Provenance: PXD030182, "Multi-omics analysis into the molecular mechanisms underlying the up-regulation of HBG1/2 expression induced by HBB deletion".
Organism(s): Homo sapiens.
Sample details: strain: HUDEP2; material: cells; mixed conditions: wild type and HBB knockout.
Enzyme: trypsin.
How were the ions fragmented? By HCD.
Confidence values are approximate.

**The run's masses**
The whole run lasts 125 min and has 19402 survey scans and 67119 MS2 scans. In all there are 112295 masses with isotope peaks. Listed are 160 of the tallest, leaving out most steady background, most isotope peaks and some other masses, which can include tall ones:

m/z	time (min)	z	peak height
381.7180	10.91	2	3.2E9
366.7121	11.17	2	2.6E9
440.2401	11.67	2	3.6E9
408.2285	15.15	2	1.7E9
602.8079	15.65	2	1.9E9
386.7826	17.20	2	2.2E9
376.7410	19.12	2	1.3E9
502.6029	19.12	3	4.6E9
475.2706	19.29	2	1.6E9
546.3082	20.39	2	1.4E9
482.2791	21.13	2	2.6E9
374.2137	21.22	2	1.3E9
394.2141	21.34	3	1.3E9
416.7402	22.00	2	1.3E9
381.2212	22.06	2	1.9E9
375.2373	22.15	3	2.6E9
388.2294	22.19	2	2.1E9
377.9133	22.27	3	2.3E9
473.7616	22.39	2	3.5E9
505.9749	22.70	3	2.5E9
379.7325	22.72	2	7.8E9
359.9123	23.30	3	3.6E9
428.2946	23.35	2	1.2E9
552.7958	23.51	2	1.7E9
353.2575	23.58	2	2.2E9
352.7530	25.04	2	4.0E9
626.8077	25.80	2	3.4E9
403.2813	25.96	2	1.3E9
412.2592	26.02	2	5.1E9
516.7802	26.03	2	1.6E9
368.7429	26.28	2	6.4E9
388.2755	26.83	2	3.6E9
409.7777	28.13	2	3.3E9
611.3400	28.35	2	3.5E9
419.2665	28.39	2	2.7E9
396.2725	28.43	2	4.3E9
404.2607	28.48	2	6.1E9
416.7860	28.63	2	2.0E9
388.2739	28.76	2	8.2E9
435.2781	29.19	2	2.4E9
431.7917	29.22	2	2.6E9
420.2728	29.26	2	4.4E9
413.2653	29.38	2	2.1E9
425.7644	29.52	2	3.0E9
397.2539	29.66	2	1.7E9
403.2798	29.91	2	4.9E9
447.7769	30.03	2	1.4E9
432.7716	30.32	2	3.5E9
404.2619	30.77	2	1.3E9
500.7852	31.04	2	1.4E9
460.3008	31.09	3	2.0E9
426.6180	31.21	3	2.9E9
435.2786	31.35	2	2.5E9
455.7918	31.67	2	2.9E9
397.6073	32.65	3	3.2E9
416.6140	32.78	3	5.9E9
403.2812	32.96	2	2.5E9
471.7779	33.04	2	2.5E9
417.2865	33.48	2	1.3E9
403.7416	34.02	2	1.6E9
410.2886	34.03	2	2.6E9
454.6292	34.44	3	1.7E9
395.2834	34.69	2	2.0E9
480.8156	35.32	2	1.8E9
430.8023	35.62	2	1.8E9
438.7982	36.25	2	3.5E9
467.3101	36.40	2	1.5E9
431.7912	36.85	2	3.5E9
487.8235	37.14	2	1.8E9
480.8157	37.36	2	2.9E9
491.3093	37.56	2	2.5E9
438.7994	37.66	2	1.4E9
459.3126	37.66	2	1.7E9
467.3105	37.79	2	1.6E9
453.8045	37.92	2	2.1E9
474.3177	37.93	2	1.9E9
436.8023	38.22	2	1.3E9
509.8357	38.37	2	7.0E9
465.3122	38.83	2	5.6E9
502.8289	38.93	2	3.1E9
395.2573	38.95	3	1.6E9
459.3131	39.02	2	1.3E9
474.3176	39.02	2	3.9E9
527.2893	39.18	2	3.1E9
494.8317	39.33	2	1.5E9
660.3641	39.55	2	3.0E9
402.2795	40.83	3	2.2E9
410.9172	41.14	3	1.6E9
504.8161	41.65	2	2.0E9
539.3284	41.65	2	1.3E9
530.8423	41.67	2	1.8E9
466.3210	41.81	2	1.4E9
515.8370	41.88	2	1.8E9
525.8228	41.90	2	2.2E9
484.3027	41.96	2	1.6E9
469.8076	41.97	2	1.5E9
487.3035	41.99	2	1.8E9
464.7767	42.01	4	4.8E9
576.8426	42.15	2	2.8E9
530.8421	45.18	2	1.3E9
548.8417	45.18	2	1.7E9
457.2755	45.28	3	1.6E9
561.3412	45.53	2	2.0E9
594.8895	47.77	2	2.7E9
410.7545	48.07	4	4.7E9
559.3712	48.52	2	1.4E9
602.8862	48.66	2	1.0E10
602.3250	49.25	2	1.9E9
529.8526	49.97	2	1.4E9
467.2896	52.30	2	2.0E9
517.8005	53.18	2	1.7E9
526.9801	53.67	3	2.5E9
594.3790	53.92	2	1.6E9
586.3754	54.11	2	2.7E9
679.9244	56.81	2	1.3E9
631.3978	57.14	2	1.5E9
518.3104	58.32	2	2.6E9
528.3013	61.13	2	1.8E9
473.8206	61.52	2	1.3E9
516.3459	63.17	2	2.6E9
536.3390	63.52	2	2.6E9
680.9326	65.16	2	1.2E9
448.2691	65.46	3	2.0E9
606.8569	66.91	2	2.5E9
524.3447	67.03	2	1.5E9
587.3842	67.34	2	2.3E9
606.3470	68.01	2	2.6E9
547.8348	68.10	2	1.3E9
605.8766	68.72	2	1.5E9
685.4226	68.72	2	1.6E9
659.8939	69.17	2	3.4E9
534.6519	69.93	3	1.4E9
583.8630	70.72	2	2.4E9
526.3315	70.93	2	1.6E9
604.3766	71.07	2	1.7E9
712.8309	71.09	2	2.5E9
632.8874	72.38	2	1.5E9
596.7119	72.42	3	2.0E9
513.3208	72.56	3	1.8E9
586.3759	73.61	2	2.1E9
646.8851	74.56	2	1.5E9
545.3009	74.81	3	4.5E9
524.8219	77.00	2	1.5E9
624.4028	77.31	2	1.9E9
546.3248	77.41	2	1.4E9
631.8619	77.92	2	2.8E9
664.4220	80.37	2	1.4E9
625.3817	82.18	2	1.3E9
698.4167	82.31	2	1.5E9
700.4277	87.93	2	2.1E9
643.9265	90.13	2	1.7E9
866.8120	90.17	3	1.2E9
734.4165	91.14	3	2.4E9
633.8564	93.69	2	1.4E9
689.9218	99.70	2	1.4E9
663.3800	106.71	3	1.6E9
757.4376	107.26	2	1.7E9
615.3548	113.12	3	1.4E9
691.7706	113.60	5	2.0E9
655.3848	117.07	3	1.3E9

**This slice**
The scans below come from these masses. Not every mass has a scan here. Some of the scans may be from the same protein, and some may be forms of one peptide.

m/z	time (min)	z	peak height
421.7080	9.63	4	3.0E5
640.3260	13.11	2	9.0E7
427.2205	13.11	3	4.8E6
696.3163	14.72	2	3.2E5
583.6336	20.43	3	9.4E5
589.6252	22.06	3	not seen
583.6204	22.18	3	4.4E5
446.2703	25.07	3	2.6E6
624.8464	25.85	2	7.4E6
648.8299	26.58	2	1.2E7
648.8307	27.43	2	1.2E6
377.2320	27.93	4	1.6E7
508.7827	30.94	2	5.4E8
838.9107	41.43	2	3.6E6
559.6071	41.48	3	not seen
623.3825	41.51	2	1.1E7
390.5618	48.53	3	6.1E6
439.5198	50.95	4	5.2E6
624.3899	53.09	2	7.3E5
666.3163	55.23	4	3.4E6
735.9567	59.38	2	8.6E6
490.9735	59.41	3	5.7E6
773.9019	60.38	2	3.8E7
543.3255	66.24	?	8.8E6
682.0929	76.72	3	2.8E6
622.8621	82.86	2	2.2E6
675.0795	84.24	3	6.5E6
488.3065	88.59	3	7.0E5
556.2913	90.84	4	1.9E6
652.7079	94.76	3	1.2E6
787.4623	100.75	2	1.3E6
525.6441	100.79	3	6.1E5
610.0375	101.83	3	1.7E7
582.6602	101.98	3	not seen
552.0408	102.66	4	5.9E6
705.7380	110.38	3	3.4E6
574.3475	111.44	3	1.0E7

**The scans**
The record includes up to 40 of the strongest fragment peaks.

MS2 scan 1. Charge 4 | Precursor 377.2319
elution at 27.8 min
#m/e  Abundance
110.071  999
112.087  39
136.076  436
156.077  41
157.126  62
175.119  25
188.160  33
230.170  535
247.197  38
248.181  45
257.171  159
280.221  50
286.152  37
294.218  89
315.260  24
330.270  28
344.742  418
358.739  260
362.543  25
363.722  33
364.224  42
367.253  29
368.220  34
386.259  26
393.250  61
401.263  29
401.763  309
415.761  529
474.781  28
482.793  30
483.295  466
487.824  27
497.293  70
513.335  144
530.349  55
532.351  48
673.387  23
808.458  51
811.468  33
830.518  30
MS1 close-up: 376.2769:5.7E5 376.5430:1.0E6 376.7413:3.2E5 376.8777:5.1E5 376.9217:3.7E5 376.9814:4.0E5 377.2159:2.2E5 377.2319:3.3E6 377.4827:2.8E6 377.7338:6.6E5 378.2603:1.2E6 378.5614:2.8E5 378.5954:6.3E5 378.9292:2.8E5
Suggested sequence: no peptide assigned

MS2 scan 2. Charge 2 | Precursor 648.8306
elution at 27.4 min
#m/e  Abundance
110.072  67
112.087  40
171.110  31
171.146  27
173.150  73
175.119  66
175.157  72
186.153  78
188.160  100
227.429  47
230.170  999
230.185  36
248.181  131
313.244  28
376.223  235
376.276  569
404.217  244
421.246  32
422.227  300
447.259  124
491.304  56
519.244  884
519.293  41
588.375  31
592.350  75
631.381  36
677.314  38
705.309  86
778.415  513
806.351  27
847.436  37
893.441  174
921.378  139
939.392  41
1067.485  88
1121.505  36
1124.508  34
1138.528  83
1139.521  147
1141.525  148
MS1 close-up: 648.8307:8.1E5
Suggested sequence: [+229.1629]-C[+71.0371]DGETDK[+229.1629]
Chance of being right: 90%
From: CDKN2A-interacting protein (CDKN2AIP, Q9NXV6)
Assignments:
376.276: y1 +K[+229.1629]
491.304: y2 +D
592.350: y3 +T
778.415: y5 +GE
893.441: y6 +D
404.217: b1 +[+229.1629]-C[+71.0371]
519.244: b2 +D
705.309: b4 +GE
806.351: b5 +T
921.378: b6 +D
376.223: a1
677.314: a4
230.170: whole tag

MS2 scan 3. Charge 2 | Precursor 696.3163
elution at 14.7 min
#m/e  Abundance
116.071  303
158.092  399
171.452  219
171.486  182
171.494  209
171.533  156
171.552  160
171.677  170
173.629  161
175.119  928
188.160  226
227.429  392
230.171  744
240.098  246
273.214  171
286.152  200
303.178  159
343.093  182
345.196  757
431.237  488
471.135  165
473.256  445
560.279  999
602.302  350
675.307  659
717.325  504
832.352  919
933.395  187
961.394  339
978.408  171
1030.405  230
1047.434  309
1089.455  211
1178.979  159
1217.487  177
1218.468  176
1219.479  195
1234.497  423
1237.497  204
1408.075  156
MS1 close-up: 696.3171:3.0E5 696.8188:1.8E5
Suggested sequence: [TMT6plex]-DQEDDEQQR
Chance of being right: 99%
From: Rab GTPase-binding effector protein 1 (RABEP1, Q15276)
Assignments:
175.119: y1 +R
303.178: y2 +Q
431.237: y3 +Q
560.279: y4 +E
675.307: y5 +D
1047.434: y8 +QED
345.196: b1 +[TMT6plex]-D
473.256: b2 +Q
602.302: b3 +E
717.325: b4 +D
832.352: b5 +D
961.394: b6 +E
1089.455: b7 +Q
158.092: y1-NH3
286.152: y2-NH3
1030.405: y8-NH3
933.395: a6
230.171: whole tag

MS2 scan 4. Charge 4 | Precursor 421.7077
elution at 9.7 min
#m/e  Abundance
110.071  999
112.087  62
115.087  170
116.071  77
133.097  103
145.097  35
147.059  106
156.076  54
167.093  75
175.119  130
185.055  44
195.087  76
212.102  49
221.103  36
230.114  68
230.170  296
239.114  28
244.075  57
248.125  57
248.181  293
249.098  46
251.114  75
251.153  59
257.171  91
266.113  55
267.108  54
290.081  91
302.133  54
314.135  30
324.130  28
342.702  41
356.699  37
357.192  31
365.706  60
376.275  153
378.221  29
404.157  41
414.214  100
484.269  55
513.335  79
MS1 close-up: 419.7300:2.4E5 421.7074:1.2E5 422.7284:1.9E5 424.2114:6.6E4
Suggested sequence: [Acetyl]-AHEHGHEHGHHK[TMT6plex]
Chance of being right: 90%
From: NADH dehydrogenase [ubiquinone] 1 beta subcomplex subunit 3 (NDUFB3, O43676)
Assignments:
376.275: y1 +K[TMT6plex]
513.335: y2 +H
257.171: y2^2
251.114: b2 +[Acetyl]-AH
324.130: internal-EHG
110.071: Imm-H
230.170: whole tag

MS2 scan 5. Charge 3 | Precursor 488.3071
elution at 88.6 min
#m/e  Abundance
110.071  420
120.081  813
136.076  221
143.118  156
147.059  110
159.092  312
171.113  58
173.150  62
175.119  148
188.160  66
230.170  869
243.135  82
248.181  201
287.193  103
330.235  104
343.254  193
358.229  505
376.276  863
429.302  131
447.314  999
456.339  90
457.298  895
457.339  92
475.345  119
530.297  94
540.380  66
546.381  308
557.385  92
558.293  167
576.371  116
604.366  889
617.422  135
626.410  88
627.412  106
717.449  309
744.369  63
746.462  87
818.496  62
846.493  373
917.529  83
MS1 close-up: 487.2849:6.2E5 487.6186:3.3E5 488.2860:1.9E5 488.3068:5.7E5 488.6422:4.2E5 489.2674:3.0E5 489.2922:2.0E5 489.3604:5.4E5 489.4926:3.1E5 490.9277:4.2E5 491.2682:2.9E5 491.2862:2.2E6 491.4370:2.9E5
Suggested sequence: [TMT6plex]-QVFIEAVAK[TMT6plex]
Chance of being right: 99%
From: DNA topoisomerase 3-alpha (TOP3A, Q13472)
Assignments:
376.276: y1 +K[TMT6plex]
447.314: y2 +A
546.381: y3 +V
617.422: y4 +A
746.462: y5 +E
358.229: b1 +[TMT6plex]-Q
457.298: b2 +V
604.366: b3 +F
717.449: b4 +I
846.493: b5 +E
917.529: b6 +A
330.235: a1
429.302: a2
576.371: a3
818.496: a5
143.118: internal-AV-CO
171.113: internal-AV
243.135: internal-IE
120.081: Imm-F
230.170: whole tag

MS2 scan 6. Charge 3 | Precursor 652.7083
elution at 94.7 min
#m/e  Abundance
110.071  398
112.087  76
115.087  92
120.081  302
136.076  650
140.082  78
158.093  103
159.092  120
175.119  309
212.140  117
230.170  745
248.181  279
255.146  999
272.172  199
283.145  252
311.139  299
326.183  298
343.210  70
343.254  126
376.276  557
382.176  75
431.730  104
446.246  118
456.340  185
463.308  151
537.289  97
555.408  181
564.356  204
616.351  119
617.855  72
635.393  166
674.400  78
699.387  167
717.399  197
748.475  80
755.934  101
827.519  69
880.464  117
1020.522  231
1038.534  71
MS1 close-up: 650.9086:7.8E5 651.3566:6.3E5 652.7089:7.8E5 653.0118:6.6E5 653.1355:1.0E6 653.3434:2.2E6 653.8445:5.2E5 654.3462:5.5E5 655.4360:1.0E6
Suggested sequence: [TMT6plex]-TN[Deamidated]GITYASVALATSK[TMT6plex]
Chance of being right: 98%
From: Copper-transporting ATPase 2 (ATP7B, P35670)
Assignments:
376.276: y1 +K[TMT6plex]
463.308: y2 +S
564.356: y3 +T
635.393: y4 +A
748.475: y5 +L
755.934: y13^2
446.246: b2 +[TMT6plex]-TN[Deamidated]
616.351: b4 +GI
717.399: b5 +T
880.464: b6 +Y
1038.534: b8 +AS
699.387: b5-H2O
1020.522: b8-H2O
136.076: Imm-Y
230.170: whole tag

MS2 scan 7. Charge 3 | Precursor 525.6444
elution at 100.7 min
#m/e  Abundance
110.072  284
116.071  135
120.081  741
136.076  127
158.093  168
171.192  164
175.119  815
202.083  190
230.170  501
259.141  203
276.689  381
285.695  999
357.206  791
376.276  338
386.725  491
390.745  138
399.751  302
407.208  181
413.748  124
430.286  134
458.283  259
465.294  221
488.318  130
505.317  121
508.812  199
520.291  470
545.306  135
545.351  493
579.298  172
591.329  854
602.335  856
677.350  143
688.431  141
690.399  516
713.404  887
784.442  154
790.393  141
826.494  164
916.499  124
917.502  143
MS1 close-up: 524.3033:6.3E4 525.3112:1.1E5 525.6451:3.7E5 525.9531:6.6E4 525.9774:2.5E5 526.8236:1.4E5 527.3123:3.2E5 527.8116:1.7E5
Suggested sequence: [TMT6plex]-SLDGISNIGSIIR selected as M+1
Chance of being right: 99%
From: Phospholipid scramblase 4 (PLSCR4, Q9NRQ2)
Assignments:
175.119: y1 +R
488.318: y4 +SII
545.351: y5 +G
430.286: b2 +[TMT6plex]-SL
545.306: b3 +D
602.335: b4 +G
916.499: b7 +ISN
158.093: y1-NH3
784.442: b6-H2O
230.170: whole tag
917.502: b7 iso1

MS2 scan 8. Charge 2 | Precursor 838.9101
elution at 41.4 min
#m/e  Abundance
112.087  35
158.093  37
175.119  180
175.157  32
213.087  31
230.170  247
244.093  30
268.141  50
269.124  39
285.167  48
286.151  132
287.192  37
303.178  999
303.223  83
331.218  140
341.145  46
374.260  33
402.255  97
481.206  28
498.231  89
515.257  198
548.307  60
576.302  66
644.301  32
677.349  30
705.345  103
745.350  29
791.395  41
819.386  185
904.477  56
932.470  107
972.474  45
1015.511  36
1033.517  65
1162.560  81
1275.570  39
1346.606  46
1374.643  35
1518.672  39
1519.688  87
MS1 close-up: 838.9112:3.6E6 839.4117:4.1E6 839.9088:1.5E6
Suggested sequence: [+229.1629]-TAC[+71.0371]ENLTEPDQR
Chance of being right: 90%
From: DNA topoisomerase 3-alpha (TOP3A, Q13472)
Assignments:
175.119: y1 +R
303.178: y2 +Q
515.257: y4 +PD
644.301: y5 +E
745.350: y6 +T
972.474: y8 +NL
1275.570: y10 +C[+71.0371]E
1346.606: y11 +A
331.218: b1 +[+229.1629]-T
402.255: b2 +A
576.302: b3 +C[+71.0371]
705.345: b4 +E
819.386: b5 +N
932.470: b6 +L
1033.517: b7 +T
1162.560: b8 +E
1374.643: b10 +PD
158.093: y1-NH3
285.167: y2-H2O
286.151: y2-NH3
498.231: y4-NH3
1015.511: b7-H2O
303.223: a1
374.260: a2
548.307: a3
677.349: a4
791.395: a5
904.477: a6
213.087: internal-PD
244.093: internal-EN
341.145: internal-PDQ
112.087: Imm-R-NH3
230.170: whole tag

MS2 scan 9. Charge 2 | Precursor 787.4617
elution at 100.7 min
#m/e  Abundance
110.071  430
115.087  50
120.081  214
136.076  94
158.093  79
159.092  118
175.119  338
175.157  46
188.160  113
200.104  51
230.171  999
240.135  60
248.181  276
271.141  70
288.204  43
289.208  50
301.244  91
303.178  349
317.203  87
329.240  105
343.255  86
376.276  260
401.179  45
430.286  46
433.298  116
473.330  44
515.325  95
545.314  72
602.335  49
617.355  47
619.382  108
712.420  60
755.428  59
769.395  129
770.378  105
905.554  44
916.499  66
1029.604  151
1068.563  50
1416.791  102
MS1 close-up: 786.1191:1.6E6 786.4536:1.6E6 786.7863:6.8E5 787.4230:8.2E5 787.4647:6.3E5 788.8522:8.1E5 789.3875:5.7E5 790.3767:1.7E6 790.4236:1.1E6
Suggested sequence: [TMT6plex]-SLDGISNIGSIIR
Chance of being right: 99%
From: Phospholipid scramblase 4 (PLSCR4, Q9NRQ2)
Assignments:
175.119: y1 +R
288.204: y2 +I
1029.604: y10
317.203: b1 +[TMT6plex]-S
430.286: b2 +L
545.314: b3 +D
602.335: b4 +G
916.499: b7 +ISN
158.093: y1-NH3
289.208: a1
230.171: whole tag

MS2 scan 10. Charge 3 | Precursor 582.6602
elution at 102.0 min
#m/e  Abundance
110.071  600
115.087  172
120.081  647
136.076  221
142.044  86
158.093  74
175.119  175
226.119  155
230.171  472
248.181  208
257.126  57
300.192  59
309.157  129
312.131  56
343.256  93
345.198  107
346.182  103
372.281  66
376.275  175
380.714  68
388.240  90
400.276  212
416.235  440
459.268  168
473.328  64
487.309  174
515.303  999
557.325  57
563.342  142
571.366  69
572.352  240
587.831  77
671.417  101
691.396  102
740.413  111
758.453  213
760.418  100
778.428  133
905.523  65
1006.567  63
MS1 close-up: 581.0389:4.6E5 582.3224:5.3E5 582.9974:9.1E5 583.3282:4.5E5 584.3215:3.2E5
Suggested sequence: [TMT6plex]-DAVPQTFSVLIGNR
Chance of being right: 90%
From: Copper-transporting ATPase 2 (ATP7B, P35670)
Assignments:
175.119: y1 +R
346.182: y3 +GN
459.268: y4 +I
572.352: y5 +L
671.417: y6 +V
758.453: y7 +S
905.523: y8 +F
1006.567: y9 +T
345.198: b1 +[TMT6plex]-D
416.235: b2 +A
515.303: b3 +V
740.413: b5 +PQ
158.093: y1-NH3
388.240: a2
487.309: a3
226.119: internal-PQ
300.192: internal-SVL
120.081: Imm-F
230.171: whole tag

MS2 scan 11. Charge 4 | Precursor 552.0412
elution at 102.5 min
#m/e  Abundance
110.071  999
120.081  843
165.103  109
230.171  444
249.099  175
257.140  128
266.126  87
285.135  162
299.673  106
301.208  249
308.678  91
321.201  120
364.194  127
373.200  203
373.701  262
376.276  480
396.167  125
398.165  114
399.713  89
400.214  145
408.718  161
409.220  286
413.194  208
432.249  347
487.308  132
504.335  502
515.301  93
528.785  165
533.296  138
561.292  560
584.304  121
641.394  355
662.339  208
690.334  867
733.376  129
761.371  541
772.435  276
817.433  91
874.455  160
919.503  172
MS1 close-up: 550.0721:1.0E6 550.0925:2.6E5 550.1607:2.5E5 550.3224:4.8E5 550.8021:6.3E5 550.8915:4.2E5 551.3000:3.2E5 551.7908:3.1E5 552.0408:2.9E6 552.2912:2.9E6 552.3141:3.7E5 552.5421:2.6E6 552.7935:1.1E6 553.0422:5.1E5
Suggested sequence: [TMT6plex]-AMEEALFQHFMHQK[TMT6plex]
Chance of being right: 99%
From: Sp110 nuclear body protein (SP110, Q9HB58)
Assignments:
376.276: y1 +K[TMT6plex]
504.335: y2 +Q
641.394: y3 +H
321.201: y3^2
772.435: y4 +M
919.503: y5 +F
528.785: y6^2 +H
301.208: b1 +[TMT6plex]-A
432.249: b2 +M
561.292: b3 +E
690.334: b4 +E
761.371: b5 +A
874.455: b6 +L
487.308: y2-NH3
584.304: y7-NH3^2
533.296: a3
662.339: a4
733.376: a5
257.140: internal-HF-CO
266.126: internal-QH
285.135: internal-HF
413.194: internal-FQH
110.071: Imm-H
120.081: Imm-F
230.171: whole tag

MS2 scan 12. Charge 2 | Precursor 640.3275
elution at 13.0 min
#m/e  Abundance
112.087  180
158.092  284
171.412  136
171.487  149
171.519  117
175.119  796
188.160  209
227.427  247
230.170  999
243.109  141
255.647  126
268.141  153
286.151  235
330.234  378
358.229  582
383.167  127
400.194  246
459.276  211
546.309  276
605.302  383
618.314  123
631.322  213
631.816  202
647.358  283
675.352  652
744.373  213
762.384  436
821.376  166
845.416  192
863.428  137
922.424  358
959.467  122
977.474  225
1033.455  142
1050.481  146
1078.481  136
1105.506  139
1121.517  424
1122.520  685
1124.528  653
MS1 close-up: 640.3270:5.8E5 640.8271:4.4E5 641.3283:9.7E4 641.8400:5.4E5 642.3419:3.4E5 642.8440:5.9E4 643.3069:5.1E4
Suggested sequence: [TMT6plex]-QTSESTNQR
Chance of being right: 99%
From: Transmembrane emp24 domain-containing protein 9 (TMED9, Q9BVK6)
Assignments:
175.119: y1 +R
605.302: y5
821.376: y7 +SE
922.424: y8 +T
358.229: b1 +[TMT6plex]-Q
459.276: b2 +T
546.309: b3 +S
675.352: b4 +E
762.384: b5 +S
863.428: b6 +T
977.474: b7 +N
158.092: y1-NH3
286.151: y2-NH3
400.194: y3-NH3
744.373: b5-H2O
845.416: b6-H2O
959.467: b7-H2O
330.234: a1
647.358: a4
631.322: prec-H2O^2
631.816: prec-NH3^2
243.109: internal-NQ
112.087: Imm-R-NH3
230.170: whole tag

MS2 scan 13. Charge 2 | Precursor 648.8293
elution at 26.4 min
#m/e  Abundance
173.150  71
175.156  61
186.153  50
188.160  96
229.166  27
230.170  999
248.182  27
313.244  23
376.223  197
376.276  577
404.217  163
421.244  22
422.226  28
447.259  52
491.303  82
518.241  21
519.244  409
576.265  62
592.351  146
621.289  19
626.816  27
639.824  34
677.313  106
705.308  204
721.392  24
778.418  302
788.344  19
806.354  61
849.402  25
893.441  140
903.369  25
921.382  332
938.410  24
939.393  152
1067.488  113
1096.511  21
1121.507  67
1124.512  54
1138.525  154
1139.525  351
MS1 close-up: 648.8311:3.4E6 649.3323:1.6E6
The same precursor as scan 2. The peaks in common include that scan's b4, b5, b6, y1, y2, y3, y5 and y6.
Suggested sequence: [+229.1629]-C[+71.0371]DGETDK[+229.1629]
Chance of being right: 90%
From: CDKN2A-interacting protein (CDKN2AIP, Q9NXV6)
Assignments:
376.276: y1 +K[+229.1629]
491.303: y2 +D
592.351: y3 +T
721.392: y4 +E
778.418: y5 +G
893.441: y6 +D
404.217: b1 +[+229.1629]-C[+71.0371]
519.244: b2 +D
576.265: b3 +G
705.308: b4 +E
806.354: b5 +T
921.382: b6 +D
788.344: b5-H2O
903.369: b6-H2O
376.223: a1
677.313: a4
639.824: prec-H2O^2
230.170: whole tag

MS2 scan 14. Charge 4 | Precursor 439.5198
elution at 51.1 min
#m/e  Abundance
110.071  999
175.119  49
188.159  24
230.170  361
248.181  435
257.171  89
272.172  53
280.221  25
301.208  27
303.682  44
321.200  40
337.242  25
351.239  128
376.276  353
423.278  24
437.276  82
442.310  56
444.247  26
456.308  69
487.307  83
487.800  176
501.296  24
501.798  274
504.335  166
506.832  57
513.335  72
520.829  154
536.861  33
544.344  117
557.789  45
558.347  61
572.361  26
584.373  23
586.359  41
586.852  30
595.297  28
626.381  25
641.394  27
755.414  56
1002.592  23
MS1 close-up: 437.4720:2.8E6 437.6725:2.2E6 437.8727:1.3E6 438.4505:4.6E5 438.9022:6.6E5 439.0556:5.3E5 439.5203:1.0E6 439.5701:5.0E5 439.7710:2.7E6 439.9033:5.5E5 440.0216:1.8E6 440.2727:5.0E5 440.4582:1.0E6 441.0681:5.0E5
Suggested sequence: [TMT6plex]-GGK[TMT6plex]PLEMAHK[TMT6plex]
Chance of being right: 99%
From: Copper-transporting ATPase 2 (ATP7B, P35670)
Assignments:
376.276: y1 +K[TMT6plex]
513.335: y2 +H
257.171: y2^2
584.373: y3 +A
351.239: b3^2 +[TMT6plex]-GGK[TMT6plex]
456.308: b5^2 +PL
520.829: b6^2 +E
110.071: Imm-H
230.170: whole tag

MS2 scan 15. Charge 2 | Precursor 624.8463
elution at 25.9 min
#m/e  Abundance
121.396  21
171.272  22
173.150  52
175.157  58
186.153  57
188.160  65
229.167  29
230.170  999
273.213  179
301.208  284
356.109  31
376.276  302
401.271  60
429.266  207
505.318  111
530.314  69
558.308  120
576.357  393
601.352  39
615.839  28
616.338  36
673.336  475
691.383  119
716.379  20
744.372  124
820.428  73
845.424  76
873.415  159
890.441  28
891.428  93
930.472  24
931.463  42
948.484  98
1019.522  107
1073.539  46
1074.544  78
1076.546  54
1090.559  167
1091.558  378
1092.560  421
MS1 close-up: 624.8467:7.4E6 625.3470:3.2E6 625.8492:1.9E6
Suggested sequence: [TMT6plex]-AQEDAEK[TMT6plex]
Chance of being right: 99%
From: Rab GTPase-binding effector protein 1 (RABEP1, Q15276) (or a close relative)
Assignments:
376.276: y1 +K[TMT6plex]
505.318: y2 +E
576.357: y3 +A
691.383: y4 +D
820.428: y5 +E
948.484: y6 +Q
301.208: b1 +[TMT6plex]-A
429.266: b2 +Q
558.308: b3 +E
673.336: b4 +D
744.372: b5 +A
873.415: b6 +E
930.472: y6-H2O
931.463: y6-NH3
273.213: a1
401.271: a2
530.314: a3
716.379: a5
845.424: a6
615.839: prec-H2O^2
616.338: prec-NH3^2
230.170: whole tag

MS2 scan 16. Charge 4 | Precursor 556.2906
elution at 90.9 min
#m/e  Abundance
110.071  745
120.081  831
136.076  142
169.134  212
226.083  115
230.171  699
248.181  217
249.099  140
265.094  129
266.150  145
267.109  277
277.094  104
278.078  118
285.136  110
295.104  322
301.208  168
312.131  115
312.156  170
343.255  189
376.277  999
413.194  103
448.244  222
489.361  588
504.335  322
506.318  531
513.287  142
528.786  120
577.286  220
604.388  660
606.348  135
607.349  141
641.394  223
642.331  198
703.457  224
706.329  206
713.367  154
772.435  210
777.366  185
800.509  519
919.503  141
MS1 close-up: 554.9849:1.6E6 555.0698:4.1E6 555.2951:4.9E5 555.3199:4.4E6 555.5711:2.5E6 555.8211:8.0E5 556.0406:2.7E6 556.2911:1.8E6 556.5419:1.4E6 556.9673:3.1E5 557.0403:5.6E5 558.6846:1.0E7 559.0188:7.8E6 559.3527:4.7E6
Suggested sequence: [TMT6plex]-AM[Oxidation]EEALFQHFMHQK[TMT6plex] selected as M+1
Chance of being right: 99%
From: Sp110 nuclear body protein (SP110, Q9HB58)
Assignments:
376.277: y1 +K[TMT6plex]
504.335: y2 +Q
641.394: y3 +H
772.435: y4 +M
919.503: y5 +F
528.786: y6^2 +H
301.208: b1 +[TMT6plex]-A
448.244: b2 +M[Oxidation]
577.286: b3 +E
706.329: b4 +E
777.366: b5 +A
513.287: b3-CH4SO
642.331: b4-CH4SO
713.367: b5-CH4SO
285.136: internal-HF
413.194: internal-FQH
110.071: Imm-H
120.081: Imm-F
230.171: whole tag

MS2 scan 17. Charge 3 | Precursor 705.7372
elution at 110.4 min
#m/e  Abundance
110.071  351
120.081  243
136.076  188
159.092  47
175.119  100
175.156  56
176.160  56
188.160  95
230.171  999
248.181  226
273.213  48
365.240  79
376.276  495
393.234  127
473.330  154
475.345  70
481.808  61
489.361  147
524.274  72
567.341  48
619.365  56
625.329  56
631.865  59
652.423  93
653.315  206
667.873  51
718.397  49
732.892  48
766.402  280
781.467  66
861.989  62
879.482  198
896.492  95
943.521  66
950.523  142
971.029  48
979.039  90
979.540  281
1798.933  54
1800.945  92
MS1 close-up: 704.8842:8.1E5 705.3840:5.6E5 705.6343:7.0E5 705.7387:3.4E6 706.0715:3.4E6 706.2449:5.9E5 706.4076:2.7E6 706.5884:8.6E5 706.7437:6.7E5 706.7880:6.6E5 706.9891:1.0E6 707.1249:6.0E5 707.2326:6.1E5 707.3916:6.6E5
Suggested sequence: [TMT6plex]-YMELLALRDEYIK[TMT6plex]
Chance of being right: 99%
From: Myotubularin (MTM1, Q13496)
Assignments:
376.276: y1 +K[TMT6plex]
489.361: y2 +I
652.423: y3 +Y
781.467: y4 +E
896.492: y5 +D
861.989: y12^2
393.234: b1 +[TMT6plex]-Y
524.274: b2 +M
653.315: b3 +E
766.402: b4 +L
879.482: b5 +L
950.523: b6 +A
667.873: b9^2 +LRD
365.240: a1
136.076: Imm-Y
230.171: whole tag

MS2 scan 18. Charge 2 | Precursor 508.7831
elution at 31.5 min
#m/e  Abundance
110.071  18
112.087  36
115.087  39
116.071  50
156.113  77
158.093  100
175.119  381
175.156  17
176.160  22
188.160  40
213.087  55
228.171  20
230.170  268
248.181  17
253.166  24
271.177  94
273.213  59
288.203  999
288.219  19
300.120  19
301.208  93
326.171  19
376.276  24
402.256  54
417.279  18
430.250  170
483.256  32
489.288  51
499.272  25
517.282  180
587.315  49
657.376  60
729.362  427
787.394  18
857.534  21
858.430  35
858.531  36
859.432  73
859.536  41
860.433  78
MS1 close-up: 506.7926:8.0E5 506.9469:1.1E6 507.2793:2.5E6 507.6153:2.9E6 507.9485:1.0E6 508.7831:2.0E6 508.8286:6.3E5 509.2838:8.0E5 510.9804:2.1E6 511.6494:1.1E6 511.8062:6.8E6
Suggested sequence: [TMT6plex]-AESPDLR
Chance of being right: 98%
From: Pre-mRNA 3'-end-processing factor FIP1 (FIP1L1, Q6UN15)
Assignments:
175.119: y1 +R
288.203: y2 +L
587.315: y5 +SPD
301.208: b1 +[TMT6plex]-A
430.250: b2 +E
517.282: b3 +S
729.362: b5 +PD
158.093: y1-NH3
271.177: y2-NH3
483.256: y4-NH3
499.272: b3-H2O
273.213: a1
402.256: a2
489.288: a3
213.087: internal-PD
300.120: internal-SPD
326.171: internal-PDL
112.087: Imm-R-NH3
230.170: whole tag

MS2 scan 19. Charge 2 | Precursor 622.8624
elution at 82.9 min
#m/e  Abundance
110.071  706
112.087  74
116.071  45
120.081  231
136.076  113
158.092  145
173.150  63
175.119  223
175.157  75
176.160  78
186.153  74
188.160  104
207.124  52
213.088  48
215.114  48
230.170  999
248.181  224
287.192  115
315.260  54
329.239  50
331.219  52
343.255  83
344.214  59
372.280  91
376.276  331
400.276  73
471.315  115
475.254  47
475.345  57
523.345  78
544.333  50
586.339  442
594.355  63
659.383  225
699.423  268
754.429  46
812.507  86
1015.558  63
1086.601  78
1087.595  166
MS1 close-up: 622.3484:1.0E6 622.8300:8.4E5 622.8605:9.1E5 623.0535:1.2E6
Suggested sequence: [TMT6plex]-GIADLLSNGR
Chance of being right: 99%
From: DNA topoisomerase 3-alpha (TOP3A, Q13472)
Assignments:
175.119: y1 +R
659.383: y6
287.192: b1 +[TMT6plex]-G
400.276: b2 +I
471.315: b3 +A
586.339: b4 +D
699.423: b5 +L
812.507: b6 +L
158.092: y1-NH3
215.114: y2-NH3
372.280: a2
112.087: Imm-R-NH3
230.170: whole tag

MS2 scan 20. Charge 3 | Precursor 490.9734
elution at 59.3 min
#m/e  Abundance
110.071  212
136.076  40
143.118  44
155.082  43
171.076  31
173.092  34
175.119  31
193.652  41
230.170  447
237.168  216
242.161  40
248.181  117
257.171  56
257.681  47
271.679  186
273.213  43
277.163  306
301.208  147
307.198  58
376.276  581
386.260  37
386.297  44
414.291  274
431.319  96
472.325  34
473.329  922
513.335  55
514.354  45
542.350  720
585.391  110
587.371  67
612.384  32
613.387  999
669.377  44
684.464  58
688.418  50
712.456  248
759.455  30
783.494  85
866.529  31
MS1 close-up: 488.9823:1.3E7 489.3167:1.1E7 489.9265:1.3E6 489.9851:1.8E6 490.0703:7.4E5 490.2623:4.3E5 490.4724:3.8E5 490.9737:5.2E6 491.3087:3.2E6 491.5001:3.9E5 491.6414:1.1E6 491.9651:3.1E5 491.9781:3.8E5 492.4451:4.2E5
Suggested sequence: [TMT6plex]-AIQAVATNPK[TMT6plex]
Chance of being right: 99%
From: U3 small nucleolar RNA-associated protein 25 homolog (UTP25, Q68CQ4)
Assignments:
376.276: y1 +K[TMT6plex]
473.329: y2 +P
237.168: y2^2
587.371: y3 +N
688.418: y4 +T
759.455: y5 +A
301.208: b1 +[TMT6plex]-A
414.291: b2 +I
542.350: b3 +Q
613.387: b4 +A
712.456: b5 +V
783.494: b6 +A
866.529: b7-H2O
273.213: a1
386.297: a2
514.354: a3
585.391: a4
684.464: a5
155.082: internal-AT-H2O
173.092: internal-AT
230.170: whole tag

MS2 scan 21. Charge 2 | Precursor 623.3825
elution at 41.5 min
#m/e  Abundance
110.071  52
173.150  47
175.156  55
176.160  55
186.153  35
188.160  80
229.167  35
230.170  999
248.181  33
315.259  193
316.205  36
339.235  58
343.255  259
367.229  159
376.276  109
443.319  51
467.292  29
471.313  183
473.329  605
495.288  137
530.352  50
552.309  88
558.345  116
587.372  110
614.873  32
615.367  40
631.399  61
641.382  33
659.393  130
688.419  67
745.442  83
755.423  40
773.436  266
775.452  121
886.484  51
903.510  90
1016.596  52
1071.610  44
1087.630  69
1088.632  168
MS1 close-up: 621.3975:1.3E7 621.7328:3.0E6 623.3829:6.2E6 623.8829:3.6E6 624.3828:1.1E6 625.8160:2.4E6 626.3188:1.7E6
Suggested sequence: [TMT6plex]-LQSTNPK[TMT6plex]
Chance of being right: 99%
From: Copper-transporting ATPase 2 (ATP7B, P35670)
Assignments:
376.276: y1 +K[TMT6plex]
473.329: y2 +P
587.372: y3 +N
688.419: y4 +T
775.452: y5 +S
903.510: y6 +Q
343.255: b1 +[TMT6plex]-L
471.313: b2 +Q
558.345: b3 +S
659.393: b4 +T
773.436: b5 +N
886.484: y6-NH3
641.382: b4-H2O
755.423: b5-H2O
315.259: a1
443.319: a2
530.352: a3
631.399: a4
745.442: a5
614.873: prec-NH3^2
230.170: whole tag

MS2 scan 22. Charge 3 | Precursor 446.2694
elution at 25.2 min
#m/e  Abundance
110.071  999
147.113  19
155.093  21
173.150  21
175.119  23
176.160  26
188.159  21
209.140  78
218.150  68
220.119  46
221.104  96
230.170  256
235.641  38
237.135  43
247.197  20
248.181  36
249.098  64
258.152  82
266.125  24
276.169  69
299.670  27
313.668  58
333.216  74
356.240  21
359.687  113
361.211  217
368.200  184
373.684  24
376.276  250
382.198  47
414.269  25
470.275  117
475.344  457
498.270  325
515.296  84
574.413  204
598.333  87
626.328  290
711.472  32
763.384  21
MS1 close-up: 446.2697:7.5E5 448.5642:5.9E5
Suggested sequence: [TMT6plex]-MHQHVVK[TMT6plex]
Chance of being right: 99%
From: Type 1 phosphatidylinositol 4,5-bisphosphate 4-phosphatase (PIP4P1, Q86T03)
Assignments:
376.276: y1 +K[TMT6plex]
475.344: y2 +V
574.413: y3 +V
711.472: y4 +H
356.240: y4^2
361.211: b1 +[TMT6plex]-M
498.270: b2 +H
626.328: b3 +Q
313.668: b3^2
763.384: b4 +H
382.198: b4^2
373.684: b4-NH3^2
333.216: a1
470.275: a2
598.333: a3
209.140: internal-HV-CO
237.135: internal-HV
266.125: internal-HQ
110.071: Imm-H
230.170: whole tag

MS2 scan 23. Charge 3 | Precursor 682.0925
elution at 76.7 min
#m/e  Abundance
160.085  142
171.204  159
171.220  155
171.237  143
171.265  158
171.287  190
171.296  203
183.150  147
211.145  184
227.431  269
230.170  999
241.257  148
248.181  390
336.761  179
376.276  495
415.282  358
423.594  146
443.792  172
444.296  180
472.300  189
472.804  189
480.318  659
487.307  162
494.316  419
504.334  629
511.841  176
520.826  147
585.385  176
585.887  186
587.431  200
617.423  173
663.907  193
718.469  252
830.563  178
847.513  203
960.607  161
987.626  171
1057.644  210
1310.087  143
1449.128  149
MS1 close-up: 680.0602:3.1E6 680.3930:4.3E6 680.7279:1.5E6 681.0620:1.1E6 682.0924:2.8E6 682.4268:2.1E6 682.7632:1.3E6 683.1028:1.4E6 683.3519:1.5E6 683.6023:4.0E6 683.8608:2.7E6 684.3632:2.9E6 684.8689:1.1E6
Suggested sequence: [TMT6plex]-K[TMT6plex]IEGTPLETIQK[TMT6plex]
Chance of being right: 99%
From: NADH dehydrogenase [ubiquinone] 1 beta subcomplex subunit 3 (NDUFB3, O43676)
Assignments:
376.276: y1 +K[TMT6plex]
504.334: y2 +Q
617.423: y3 +I
718.469: y4 +T
847.513: y5 +E
960.607: y6 +L
1057.644: y7 +P
587.431: b1 +[TMT6plex]-K[TMT6plex]
415.282: b3^2 +IE
443.792: b4^2 +G
987.626: b5 +T
494.316: b5^2
663.907: b8^2 +PLE
487.307: y2-NH3
230.170: whole tag
444.296: b4^2 iso1

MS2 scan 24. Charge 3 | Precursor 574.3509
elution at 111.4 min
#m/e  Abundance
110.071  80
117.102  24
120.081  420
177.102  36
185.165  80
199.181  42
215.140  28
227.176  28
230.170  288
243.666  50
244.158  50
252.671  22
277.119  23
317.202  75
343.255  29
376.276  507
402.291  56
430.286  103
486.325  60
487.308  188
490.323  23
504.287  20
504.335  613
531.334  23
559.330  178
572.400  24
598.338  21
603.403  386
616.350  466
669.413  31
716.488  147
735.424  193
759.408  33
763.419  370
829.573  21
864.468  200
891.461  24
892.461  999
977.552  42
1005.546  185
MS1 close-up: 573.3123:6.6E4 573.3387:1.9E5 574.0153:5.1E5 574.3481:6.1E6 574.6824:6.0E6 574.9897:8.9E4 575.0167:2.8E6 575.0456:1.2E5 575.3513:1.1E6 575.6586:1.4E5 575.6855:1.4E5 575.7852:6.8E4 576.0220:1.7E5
Suggested sequence: [TMT6plex]-SIEGFEILVQK[TMT6plex]
Chance of being right: 90%
From: Myotubularin (MTM1, Q13496)
Assignments:
376.276: y1 +K[TMT6plex]
504.335: y2 +Q
252.671: y2^2
603.403: y3 +V
716.488: y4 +L
829.573: y5 +I
317.202: b1 +[TMT6plex]-S
430.286: b2 +I
559.330: b3 +E
616.350: b4 +G
763.419: b5 +F
892.461: b6 +E
1005.546: b7 +I
486.325: y2-H2O
487.308: y2-NH3
244.158: y2-NH3^2
598.338: b4-H2O
402.291: a2
531.334: a3
735.424: a5
864.468: a6
977.552: a7
199.181: internal-IL-CO
227.176: internal-IL
277.119: internal-FE
120.081: Imm-F
230.170: whole tag

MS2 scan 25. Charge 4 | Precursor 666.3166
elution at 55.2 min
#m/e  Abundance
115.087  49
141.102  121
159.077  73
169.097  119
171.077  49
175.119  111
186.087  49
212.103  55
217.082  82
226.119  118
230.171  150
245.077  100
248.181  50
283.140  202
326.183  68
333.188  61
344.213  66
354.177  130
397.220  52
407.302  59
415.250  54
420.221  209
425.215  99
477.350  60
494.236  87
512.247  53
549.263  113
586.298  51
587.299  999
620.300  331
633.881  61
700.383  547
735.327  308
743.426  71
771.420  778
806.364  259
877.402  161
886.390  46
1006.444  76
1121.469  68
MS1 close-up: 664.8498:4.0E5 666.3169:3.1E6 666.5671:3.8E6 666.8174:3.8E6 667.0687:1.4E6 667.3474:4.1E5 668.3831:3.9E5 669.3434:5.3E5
Suggested sequence: [TMT6plex]-NAGDLAPAGGAASASTDEAADAESGTR
Chance of being right: 99%
From: CDKN2A-interacting protein (CDKN2AIP, Q9NXV6)
Assignments:
175.119: y1 +R
333.188: y3 +GT
420.221: y4 +S
549.263: y5 +E
620.300: y6 +A
735.327: y7 +D
806.364: y8 +A
877.402: y9 +A
1006.444: y10 +E
1121.469: y11 +D
344.213: b1 +[TMT6plex]-N
415.250: b2 +A
587.299: b4 +GD
700.383: b5 +L
771.420: b6 +A
743.426: a6
141.102: internal-AP-CO
159.077: internal-AS
169.097: internal-AP
186.087: internal-AGG
217.082: internal-TD
226.119: internal-PAG
245.077: internal-DE
283.140: internal-PAGG
354.177: internal-PAGGA
425.215: internal-PAGGAA
230.171: whole tag

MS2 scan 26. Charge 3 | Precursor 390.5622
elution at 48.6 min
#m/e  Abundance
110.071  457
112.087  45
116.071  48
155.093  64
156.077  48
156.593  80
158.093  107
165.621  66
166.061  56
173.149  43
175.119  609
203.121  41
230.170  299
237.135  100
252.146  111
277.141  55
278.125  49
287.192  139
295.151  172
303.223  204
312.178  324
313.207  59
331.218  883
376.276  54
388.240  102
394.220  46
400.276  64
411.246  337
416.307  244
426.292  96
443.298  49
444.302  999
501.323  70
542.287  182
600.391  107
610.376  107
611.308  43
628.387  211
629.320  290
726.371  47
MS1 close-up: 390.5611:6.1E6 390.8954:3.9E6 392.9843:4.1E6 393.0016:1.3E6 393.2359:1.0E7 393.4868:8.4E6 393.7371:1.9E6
Suggested sequence: [TMT6plex]-TLPSMVHR
Chance of being right: 99%
From: ADP-ribosylation factor GTPase-activating protein 1 (ARFGAP1, Q8N6T3)
Assignments:
175.119: y1 +R
312.178: y2 +H
156.593: y2^2
411.246: y3 +V
542.287: y4 +M
629.320: y5 +S
726.371: y6 +P
331.218: b1 +[TMT6plex]-T
444.302: b2 +L
628.387: b4 +PS
158.093: y1-NH3
295.151: y2-NH3
394.220: y3-NH3
611.308: y5-H2O
426.292: b2-H2O
610.376: b4-H2O
303.223: a1
416.307: a2
600.391: a4
237.135: internal-VH
110.071: Imm-H
112.087: Imm-R-NH3
230.170: whole tag

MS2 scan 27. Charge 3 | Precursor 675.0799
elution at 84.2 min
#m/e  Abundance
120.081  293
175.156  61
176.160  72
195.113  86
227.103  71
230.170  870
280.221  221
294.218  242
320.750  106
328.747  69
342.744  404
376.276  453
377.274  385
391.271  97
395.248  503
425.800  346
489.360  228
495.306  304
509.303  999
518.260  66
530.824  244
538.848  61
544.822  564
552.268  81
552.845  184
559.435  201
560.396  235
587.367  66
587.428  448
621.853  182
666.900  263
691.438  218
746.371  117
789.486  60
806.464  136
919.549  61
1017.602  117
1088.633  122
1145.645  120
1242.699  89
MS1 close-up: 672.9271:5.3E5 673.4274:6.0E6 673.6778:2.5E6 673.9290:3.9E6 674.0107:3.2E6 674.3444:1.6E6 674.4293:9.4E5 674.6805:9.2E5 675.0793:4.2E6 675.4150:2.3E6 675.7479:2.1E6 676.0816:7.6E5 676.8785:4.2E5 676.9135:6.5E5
Suggested sequence: [TMT6plex]-K[TMT6plex]PPPPELDMAIK[TMT6plex]
Chance of being right: 99%
From: UPF0690 protein C1orf52 (C1orf52, Q8N6N3)
Assignments:
376.276: y1 +K[TMT6plex]
489.360: y2 +I
560.396: y3 +A
691.438: y4 +M
806.464: y5 +D
919.549: y6 +L
1145.645: y8 +PE
1242.699: y9 +P
621.853: y9^2
587.428: b1 +[TMT6plex]-K[TMT6plex]
294.218: b1^2
342.744: b2^2 +P
391.271: b3^2 +P
552.845: b6^2 +PPE
666.900: b8^2 +LD
559.435: a1
518.260: internal-PPPPE
552.268: internal-PPELD
230.170: whole tag

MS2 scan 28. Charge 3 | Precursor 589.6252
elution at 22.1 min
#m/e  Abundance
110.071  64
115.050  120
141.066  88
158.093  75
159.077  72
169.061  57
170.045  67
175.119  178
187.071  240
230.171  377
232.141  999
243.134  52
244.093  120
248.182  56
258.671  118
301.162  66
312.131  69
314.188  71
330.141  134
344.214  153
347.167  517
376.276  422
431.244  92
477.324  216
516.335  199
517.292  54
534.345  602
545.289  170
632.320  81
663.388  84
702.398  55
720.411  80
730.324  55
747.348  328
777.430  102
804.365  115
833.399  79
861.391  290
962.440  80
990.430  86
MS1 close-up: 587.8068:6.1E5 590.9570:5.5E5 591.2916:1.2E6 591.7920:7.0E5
Suggested sequence: [TMT6plex]-NSNSDGGEGGEGTK[TMT6plex]
Chance of being right: 99%
From: ADP-ribosylation factor GTPase-activating protein 1 (ARFGAP1, Q8N6T3)
Assignments:
376.276: y1 +K[TMT6plex]
477.324: y2 +T
534.345: y3 +G
663.388: y4 +E
720.411: y5 +G
777.430: y6 +G
344.214: b1 +[TMT6plex]-N
431.244: b2 +S
545.289: b3 +N
632.320: b4 +S
747.348: b5 +D
804.365: b6 +G
861.391: b7 +G
990.430: b8 +E
516.335: y3-H2O
258.671: y3-H2O^2
702.398: y5-H2O
730.324: b5-NH3
517.292: a3
833.399: a7
962.440: a8
115.050: internal-GG
141.066: internal-GT-H2O
159.077: internal-GT
169.061: internal-GE-H2O
187.071: internal-GE
244.093: internal-GGE
230.171: whole tag

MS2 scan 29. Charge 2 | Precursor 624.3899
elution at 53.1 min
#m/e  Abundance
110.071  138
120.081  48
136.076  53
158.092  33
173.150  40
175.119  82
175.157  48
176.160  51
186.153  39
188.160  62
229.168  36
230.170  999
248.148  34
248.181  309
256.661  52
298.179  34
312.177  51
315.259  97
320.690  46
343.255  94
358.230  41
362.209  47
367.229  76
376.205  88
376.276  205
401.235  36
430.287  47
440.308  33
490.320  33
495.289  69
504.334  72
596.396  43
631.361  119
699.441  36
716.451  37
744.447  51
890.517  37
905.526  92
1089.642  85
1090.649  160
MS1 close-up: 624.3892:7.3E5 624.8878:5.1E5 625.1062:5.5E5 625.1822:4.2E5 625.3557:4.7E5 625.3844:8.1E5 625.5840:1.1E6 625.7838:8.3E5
Suggested sequence: [TMT6plex]-ISSNIQK[TMT6plex]
Chance of being right: 99%
From: Syntaxin-7 (STX7, O15400)
Assignments:
376.276: y1 +K[TMT6plex]
504.334: y2 +Q
905.526: y6
343.255: b1 +[TMT6plex]-I
430.287: b2 +S
631.361: b4 +SN
744.447: b5 +I
401.235: y5-NH3^2
315.259: a1
716.451: a5
230.170: whole tag

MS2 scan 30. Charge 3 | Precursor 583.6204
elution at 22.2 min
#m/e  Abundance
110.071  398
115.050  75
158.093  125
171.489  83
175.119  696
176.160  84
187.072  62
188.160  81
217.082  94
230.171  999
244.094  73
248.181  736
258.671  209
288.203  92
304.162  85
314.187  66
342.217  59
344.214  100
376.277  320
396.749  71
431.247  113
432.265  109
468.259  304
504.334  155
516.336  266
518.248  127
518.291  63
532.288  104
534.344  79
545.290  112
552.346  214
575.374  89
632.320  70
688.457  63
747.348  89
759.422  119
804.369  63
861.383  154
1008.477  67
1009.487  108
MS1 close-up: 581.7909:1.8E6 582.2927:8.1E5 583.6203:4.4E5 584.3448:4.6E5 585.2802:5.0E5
Relative to scan 28, this peptide measures about 18.01 Da lighter. The peaks in common include scan 28's b1, b2, b3, b4, b5, b6 and y1. Moved by the same mass: that scan's y3 to 516.336, y6 to 759.422.
Suggested sequence: [TMT6plex]-NSNSDGGEGGEGT[Dehydrated]K[TMT6plex]
Chance of being right: 70%
Other candidates: [TMT6plex]-NSNSDGGEGGE[Dehydrated]GTK[TMT6plex] 15%
The doubt is over which residue is modified.
From: ADP-ribosylation factor GTPase-activating protein 1 (ARFGAP1, Q8N6T3)
Assignments for the leading candidate:
376.277: y1 +K[TMT6plex]
516.336: y3 +GT[Dehydrated]
258.671: y3^2
759.422: y6 +GGE
344.214: b1 +[TMT6plex]-N
431.247: b2 +S
545.290: b3 +N
632.320: b4 +S
747.348: b5 +D
804.369: b6 +G
314.187: y4-H2O^2
244.094: internal-GGE
230.171: whole tag

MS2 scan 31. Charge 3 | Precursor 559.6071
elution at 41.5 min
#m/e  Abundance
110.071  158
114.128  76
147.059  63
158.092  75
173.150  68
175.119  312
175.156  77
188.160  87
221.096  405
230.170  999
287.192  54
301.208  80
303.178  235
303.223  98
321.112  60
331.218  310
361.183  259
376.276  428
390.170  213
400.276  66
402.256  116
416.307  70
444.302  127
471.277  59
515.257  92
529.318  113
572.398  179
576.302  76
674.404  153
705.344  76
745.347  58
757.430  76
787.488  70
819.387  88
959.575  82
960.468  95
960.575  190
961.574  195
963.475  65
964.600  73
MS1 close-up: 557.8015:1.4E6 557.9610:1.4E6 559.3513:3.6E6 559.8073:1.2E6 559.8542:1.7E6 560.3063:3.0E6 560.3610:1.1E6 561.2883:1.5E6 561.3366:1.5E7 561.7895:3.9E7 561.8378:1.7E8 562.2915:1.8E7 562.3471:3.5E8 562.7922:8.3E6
The same neutral mass as scan 8, in a different charge state and at about the same time. Shared peaks include that scan's b2, b3, b4, b5, y1, y2, y4 and y6.
Suggested sequence: [+229.1629]-TAC[+71.0371]ENLTEPDQR
Chance of being right: 90%
From: DNA topoisomerase 3-alpha (TOP3A, Q13472)
Assignments:
175.119: y1 +R
303.178: y2 +Q
515.257: y4 +PD
745.347: y6 +TE
331.218: b1 +[+229.1629]-T
402.256: b2 +A
576.302: b3 +C[+71.0371]
705.344: b4 +E
819.387: b5 +N
158.092: y1-NH3
303.223: a1
230.170: whole tag

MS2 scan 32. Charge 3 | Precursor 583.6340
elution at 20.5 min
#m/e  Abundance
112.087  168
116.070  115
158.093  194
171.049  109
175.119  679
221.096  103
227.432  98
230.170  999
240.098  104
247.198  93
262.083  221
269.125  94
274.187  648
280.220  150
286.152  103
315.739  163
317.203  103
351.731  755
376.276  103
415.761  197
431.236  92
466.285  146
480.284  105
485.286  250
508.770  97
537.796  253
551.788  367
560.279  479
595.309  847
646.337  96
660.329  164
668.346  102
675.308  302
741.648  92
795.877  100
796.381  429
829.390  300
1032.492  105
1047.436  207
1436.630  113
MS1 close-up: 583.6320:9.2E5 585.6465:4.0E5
Against scan 3, the neutral mass is about 357.26 Da heavier. Shared peaks include that scan's y1, y3, y4, y5 and y8.
Suggested sequence: [TMT6plex]-K[TMT6plex]DQEDDEQQR
Chance of being right: 99%
From: Rab GTPase-binding effector protein 1 (RABEP1, Q15276)
Assignments:
175.119: y1 +R
431.236: y3 +QQ
560.279: y4 +E
675.308: y5 +D
1047.436: y8 +QED
351.731: b2^2 +[TMT6plex]-K[TMT6plex]D
415.761: b3^2 +Q
480.284: b4^2 +E
537.796: b5^2 +D
595.309: b6^2 +D
158.093: y1-NH3
286.152: y2-NH3
112.087: Imm-R-NH3
230.170: whole tag

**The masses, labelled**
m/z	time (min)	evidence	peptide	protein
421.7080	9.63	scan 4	[Acetyl]-AHEHGHEHGHHK[TMT6plex]	NDUFB3
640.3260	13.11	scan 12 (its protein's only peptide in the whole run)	[TMT6plex]-QTSESTNQR	TMED9 (rests on one peptide)
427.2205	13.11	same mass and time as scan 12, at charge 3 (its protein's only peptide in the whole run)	[TMT6plex]-QTSESTNQR	TMED9 (rests on one peptide)
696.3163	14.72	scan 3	[TMT6plex]-DQEDDEQQR	RABEP1
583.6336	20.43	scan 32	[TMT6plex]-K[TMT6plex]DQEDDEQQR	RABEP1
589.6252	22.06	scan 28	[TMT6plex]-NSNSDGGEGGEGTK[TMT6plex]	ARFGAP1
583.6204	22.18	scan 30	[TMT6plex]-NSNSDGGEGGEGT[Dehydrated]K[TMT6plex] (site uncertain)	ARFGAP1
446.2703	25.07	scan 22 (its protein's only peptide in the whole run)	[TMT6plex]-MHQHVVK[TMT6plex]	PIP4P1 (rests on one peptide)
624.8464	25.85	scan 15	[TMT6plex]-AQEDAEK[TMT6plex]	RABEP1 (or a close relative)
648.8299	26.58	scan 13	[+229.1629]-C[+71.0371]DGETDK[+229.1629]	CDKN2AIP
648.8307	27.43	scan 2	[+229.1629]-C[+71.0371]DGETDK[+229.1629]	CDKN2AIP
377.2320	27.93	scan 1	not assigned	-
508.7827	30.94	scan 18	[TMT6plex]-AESPDLR	FIP1L1
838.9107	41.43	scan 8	[+229.1629]-TAC[+71.0371]ENLTEPDQR	TOP3A
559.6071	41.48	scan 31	[+229.1629]-TAC[+71.0371]ENLTEPDQR	TOP3A
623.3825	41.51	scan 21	[TMT6plex]-LQSTNPK[TMT6plex]	ATP7B
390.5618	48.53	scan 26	[TMT6plex]-TLPSMVHR	ARFGAP1
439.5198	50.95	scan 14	[TMT6plex]-GGK[TMT6plex]PLEMAHK[TMT6plex]	ATP7B
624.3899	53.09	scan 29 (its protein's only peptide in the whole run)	[TMT6plex]-ISSNIQK[TMT6plex]	STX7 (rests on one peptide)
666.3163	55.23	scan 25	[TMT6plex]-NAGDLAPAGGAASASTDEAADAESGTR	CDKN2AIP
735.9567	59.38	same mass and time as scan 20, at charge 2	[TMT6plex]-AIQAVATNPK[TMT6plex]	UTP25
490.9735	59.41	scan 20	[TMT6plex]-AIQAVATNPK[TMT6plex]	UTP25
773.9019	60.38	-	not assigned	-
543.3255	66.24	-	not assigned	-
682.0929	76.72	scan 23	[TMT6plex]-K[TMT6plex]IEGTPLETIQK[TMT6plex]	NDUFB3
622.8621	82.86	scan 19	[TMT6plex]-GIADLLSNGR	TOP3A
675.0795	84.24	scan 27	[TMT6plex]-K[TMT6plex]PPPPELDMAIK[TMT6plex]	C1orf52
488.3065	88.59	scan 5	[TMT6plex]-QVFIEAVAK[TMT6plex]	TOP3A
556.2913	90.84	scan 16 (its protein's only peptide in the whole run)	[TMT6plex]-AM[Oxidation]EEALFQHFMHQK[TMT6plex] selected as M+1	SP110 (rests on one peptide)
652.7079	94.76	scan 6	[TMT6plex]-TN[Deamidated]GITYASVALATSK[TMT6plex]	ATP7B
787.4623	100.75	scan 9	[TMT6plex]-SLDGISNIGSIIR	PLSCR4
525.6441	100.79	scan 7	[TMT6plex]-SLDGISNIGSIIR selected as M+1	PLSCR4
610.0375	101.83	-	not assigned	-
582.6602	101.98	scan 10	[TMT6plex]-DAVPQTFSVLIGNR	ATP7B
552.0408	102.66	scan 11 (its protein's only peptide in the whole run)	[TMT6plex]-AMEEALFQHFMHQK[TMT6plex]	SP110 (rests on one peptide)
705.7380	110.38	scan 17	[TMT6plex]-YMELLALRDEYIK[TMT6plex]	MTM1
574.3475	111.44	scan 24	[TMT6plex]-SIEGFEILVQK[TMT6plex]	MTM1

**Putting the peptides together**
- Scans 2, 13 and 25: 2 peptides of CDKN2A-interacting protein (CDKN2AIP, Q9NXV6). These scans cover residues 24-30 and 42-68 of its 580 residues.
- Scans 3, 15 and 32: 3 peptides of Rab GTPase-binding effector protein 1 (RABEP1, Q15276). These scans cover residues 177-183 and 319-328 of its 862 residues. 1 of the peptides could also come from a close relative.
- Scans 4 and 23: 2 peptides of NADH dehydrogenase [ubiquinone] 1 beta subcomplex subunit 3 (NDUFB3, O43676). These scans cover residues 2-13 and 23-34 of its 98 residues.
- Scans 5, 8, 19 and 31: 3 peptides of DNA topoisomerase 3-alpha (TOP3A, Q13472). These scans cover residues 48-57, 188-199 and 615-623 of its 1001 residues.
- Scans 6, 10, 14 and 21: 4 peptides of Copper-transporting ATPase 2 (ATP7B, P35670). These scans cover residues 227-233, 589-603, 1011-1020 and 1138-1151 of its 1465 residues.
- Scans 17 and 24: 2 peptides of Myotubularin (MTM1, Q13496). These scans cover residues 399-409 and 557-569 of its 603 residues.
- Scans 26, 28 and 30: 2 peptides of ADP-ribosylation factor GTPase-activating protein 1 (ARFGAP1, Q8N6T3). These scans cover residues 141-148 and 375-388 of its 406 residues.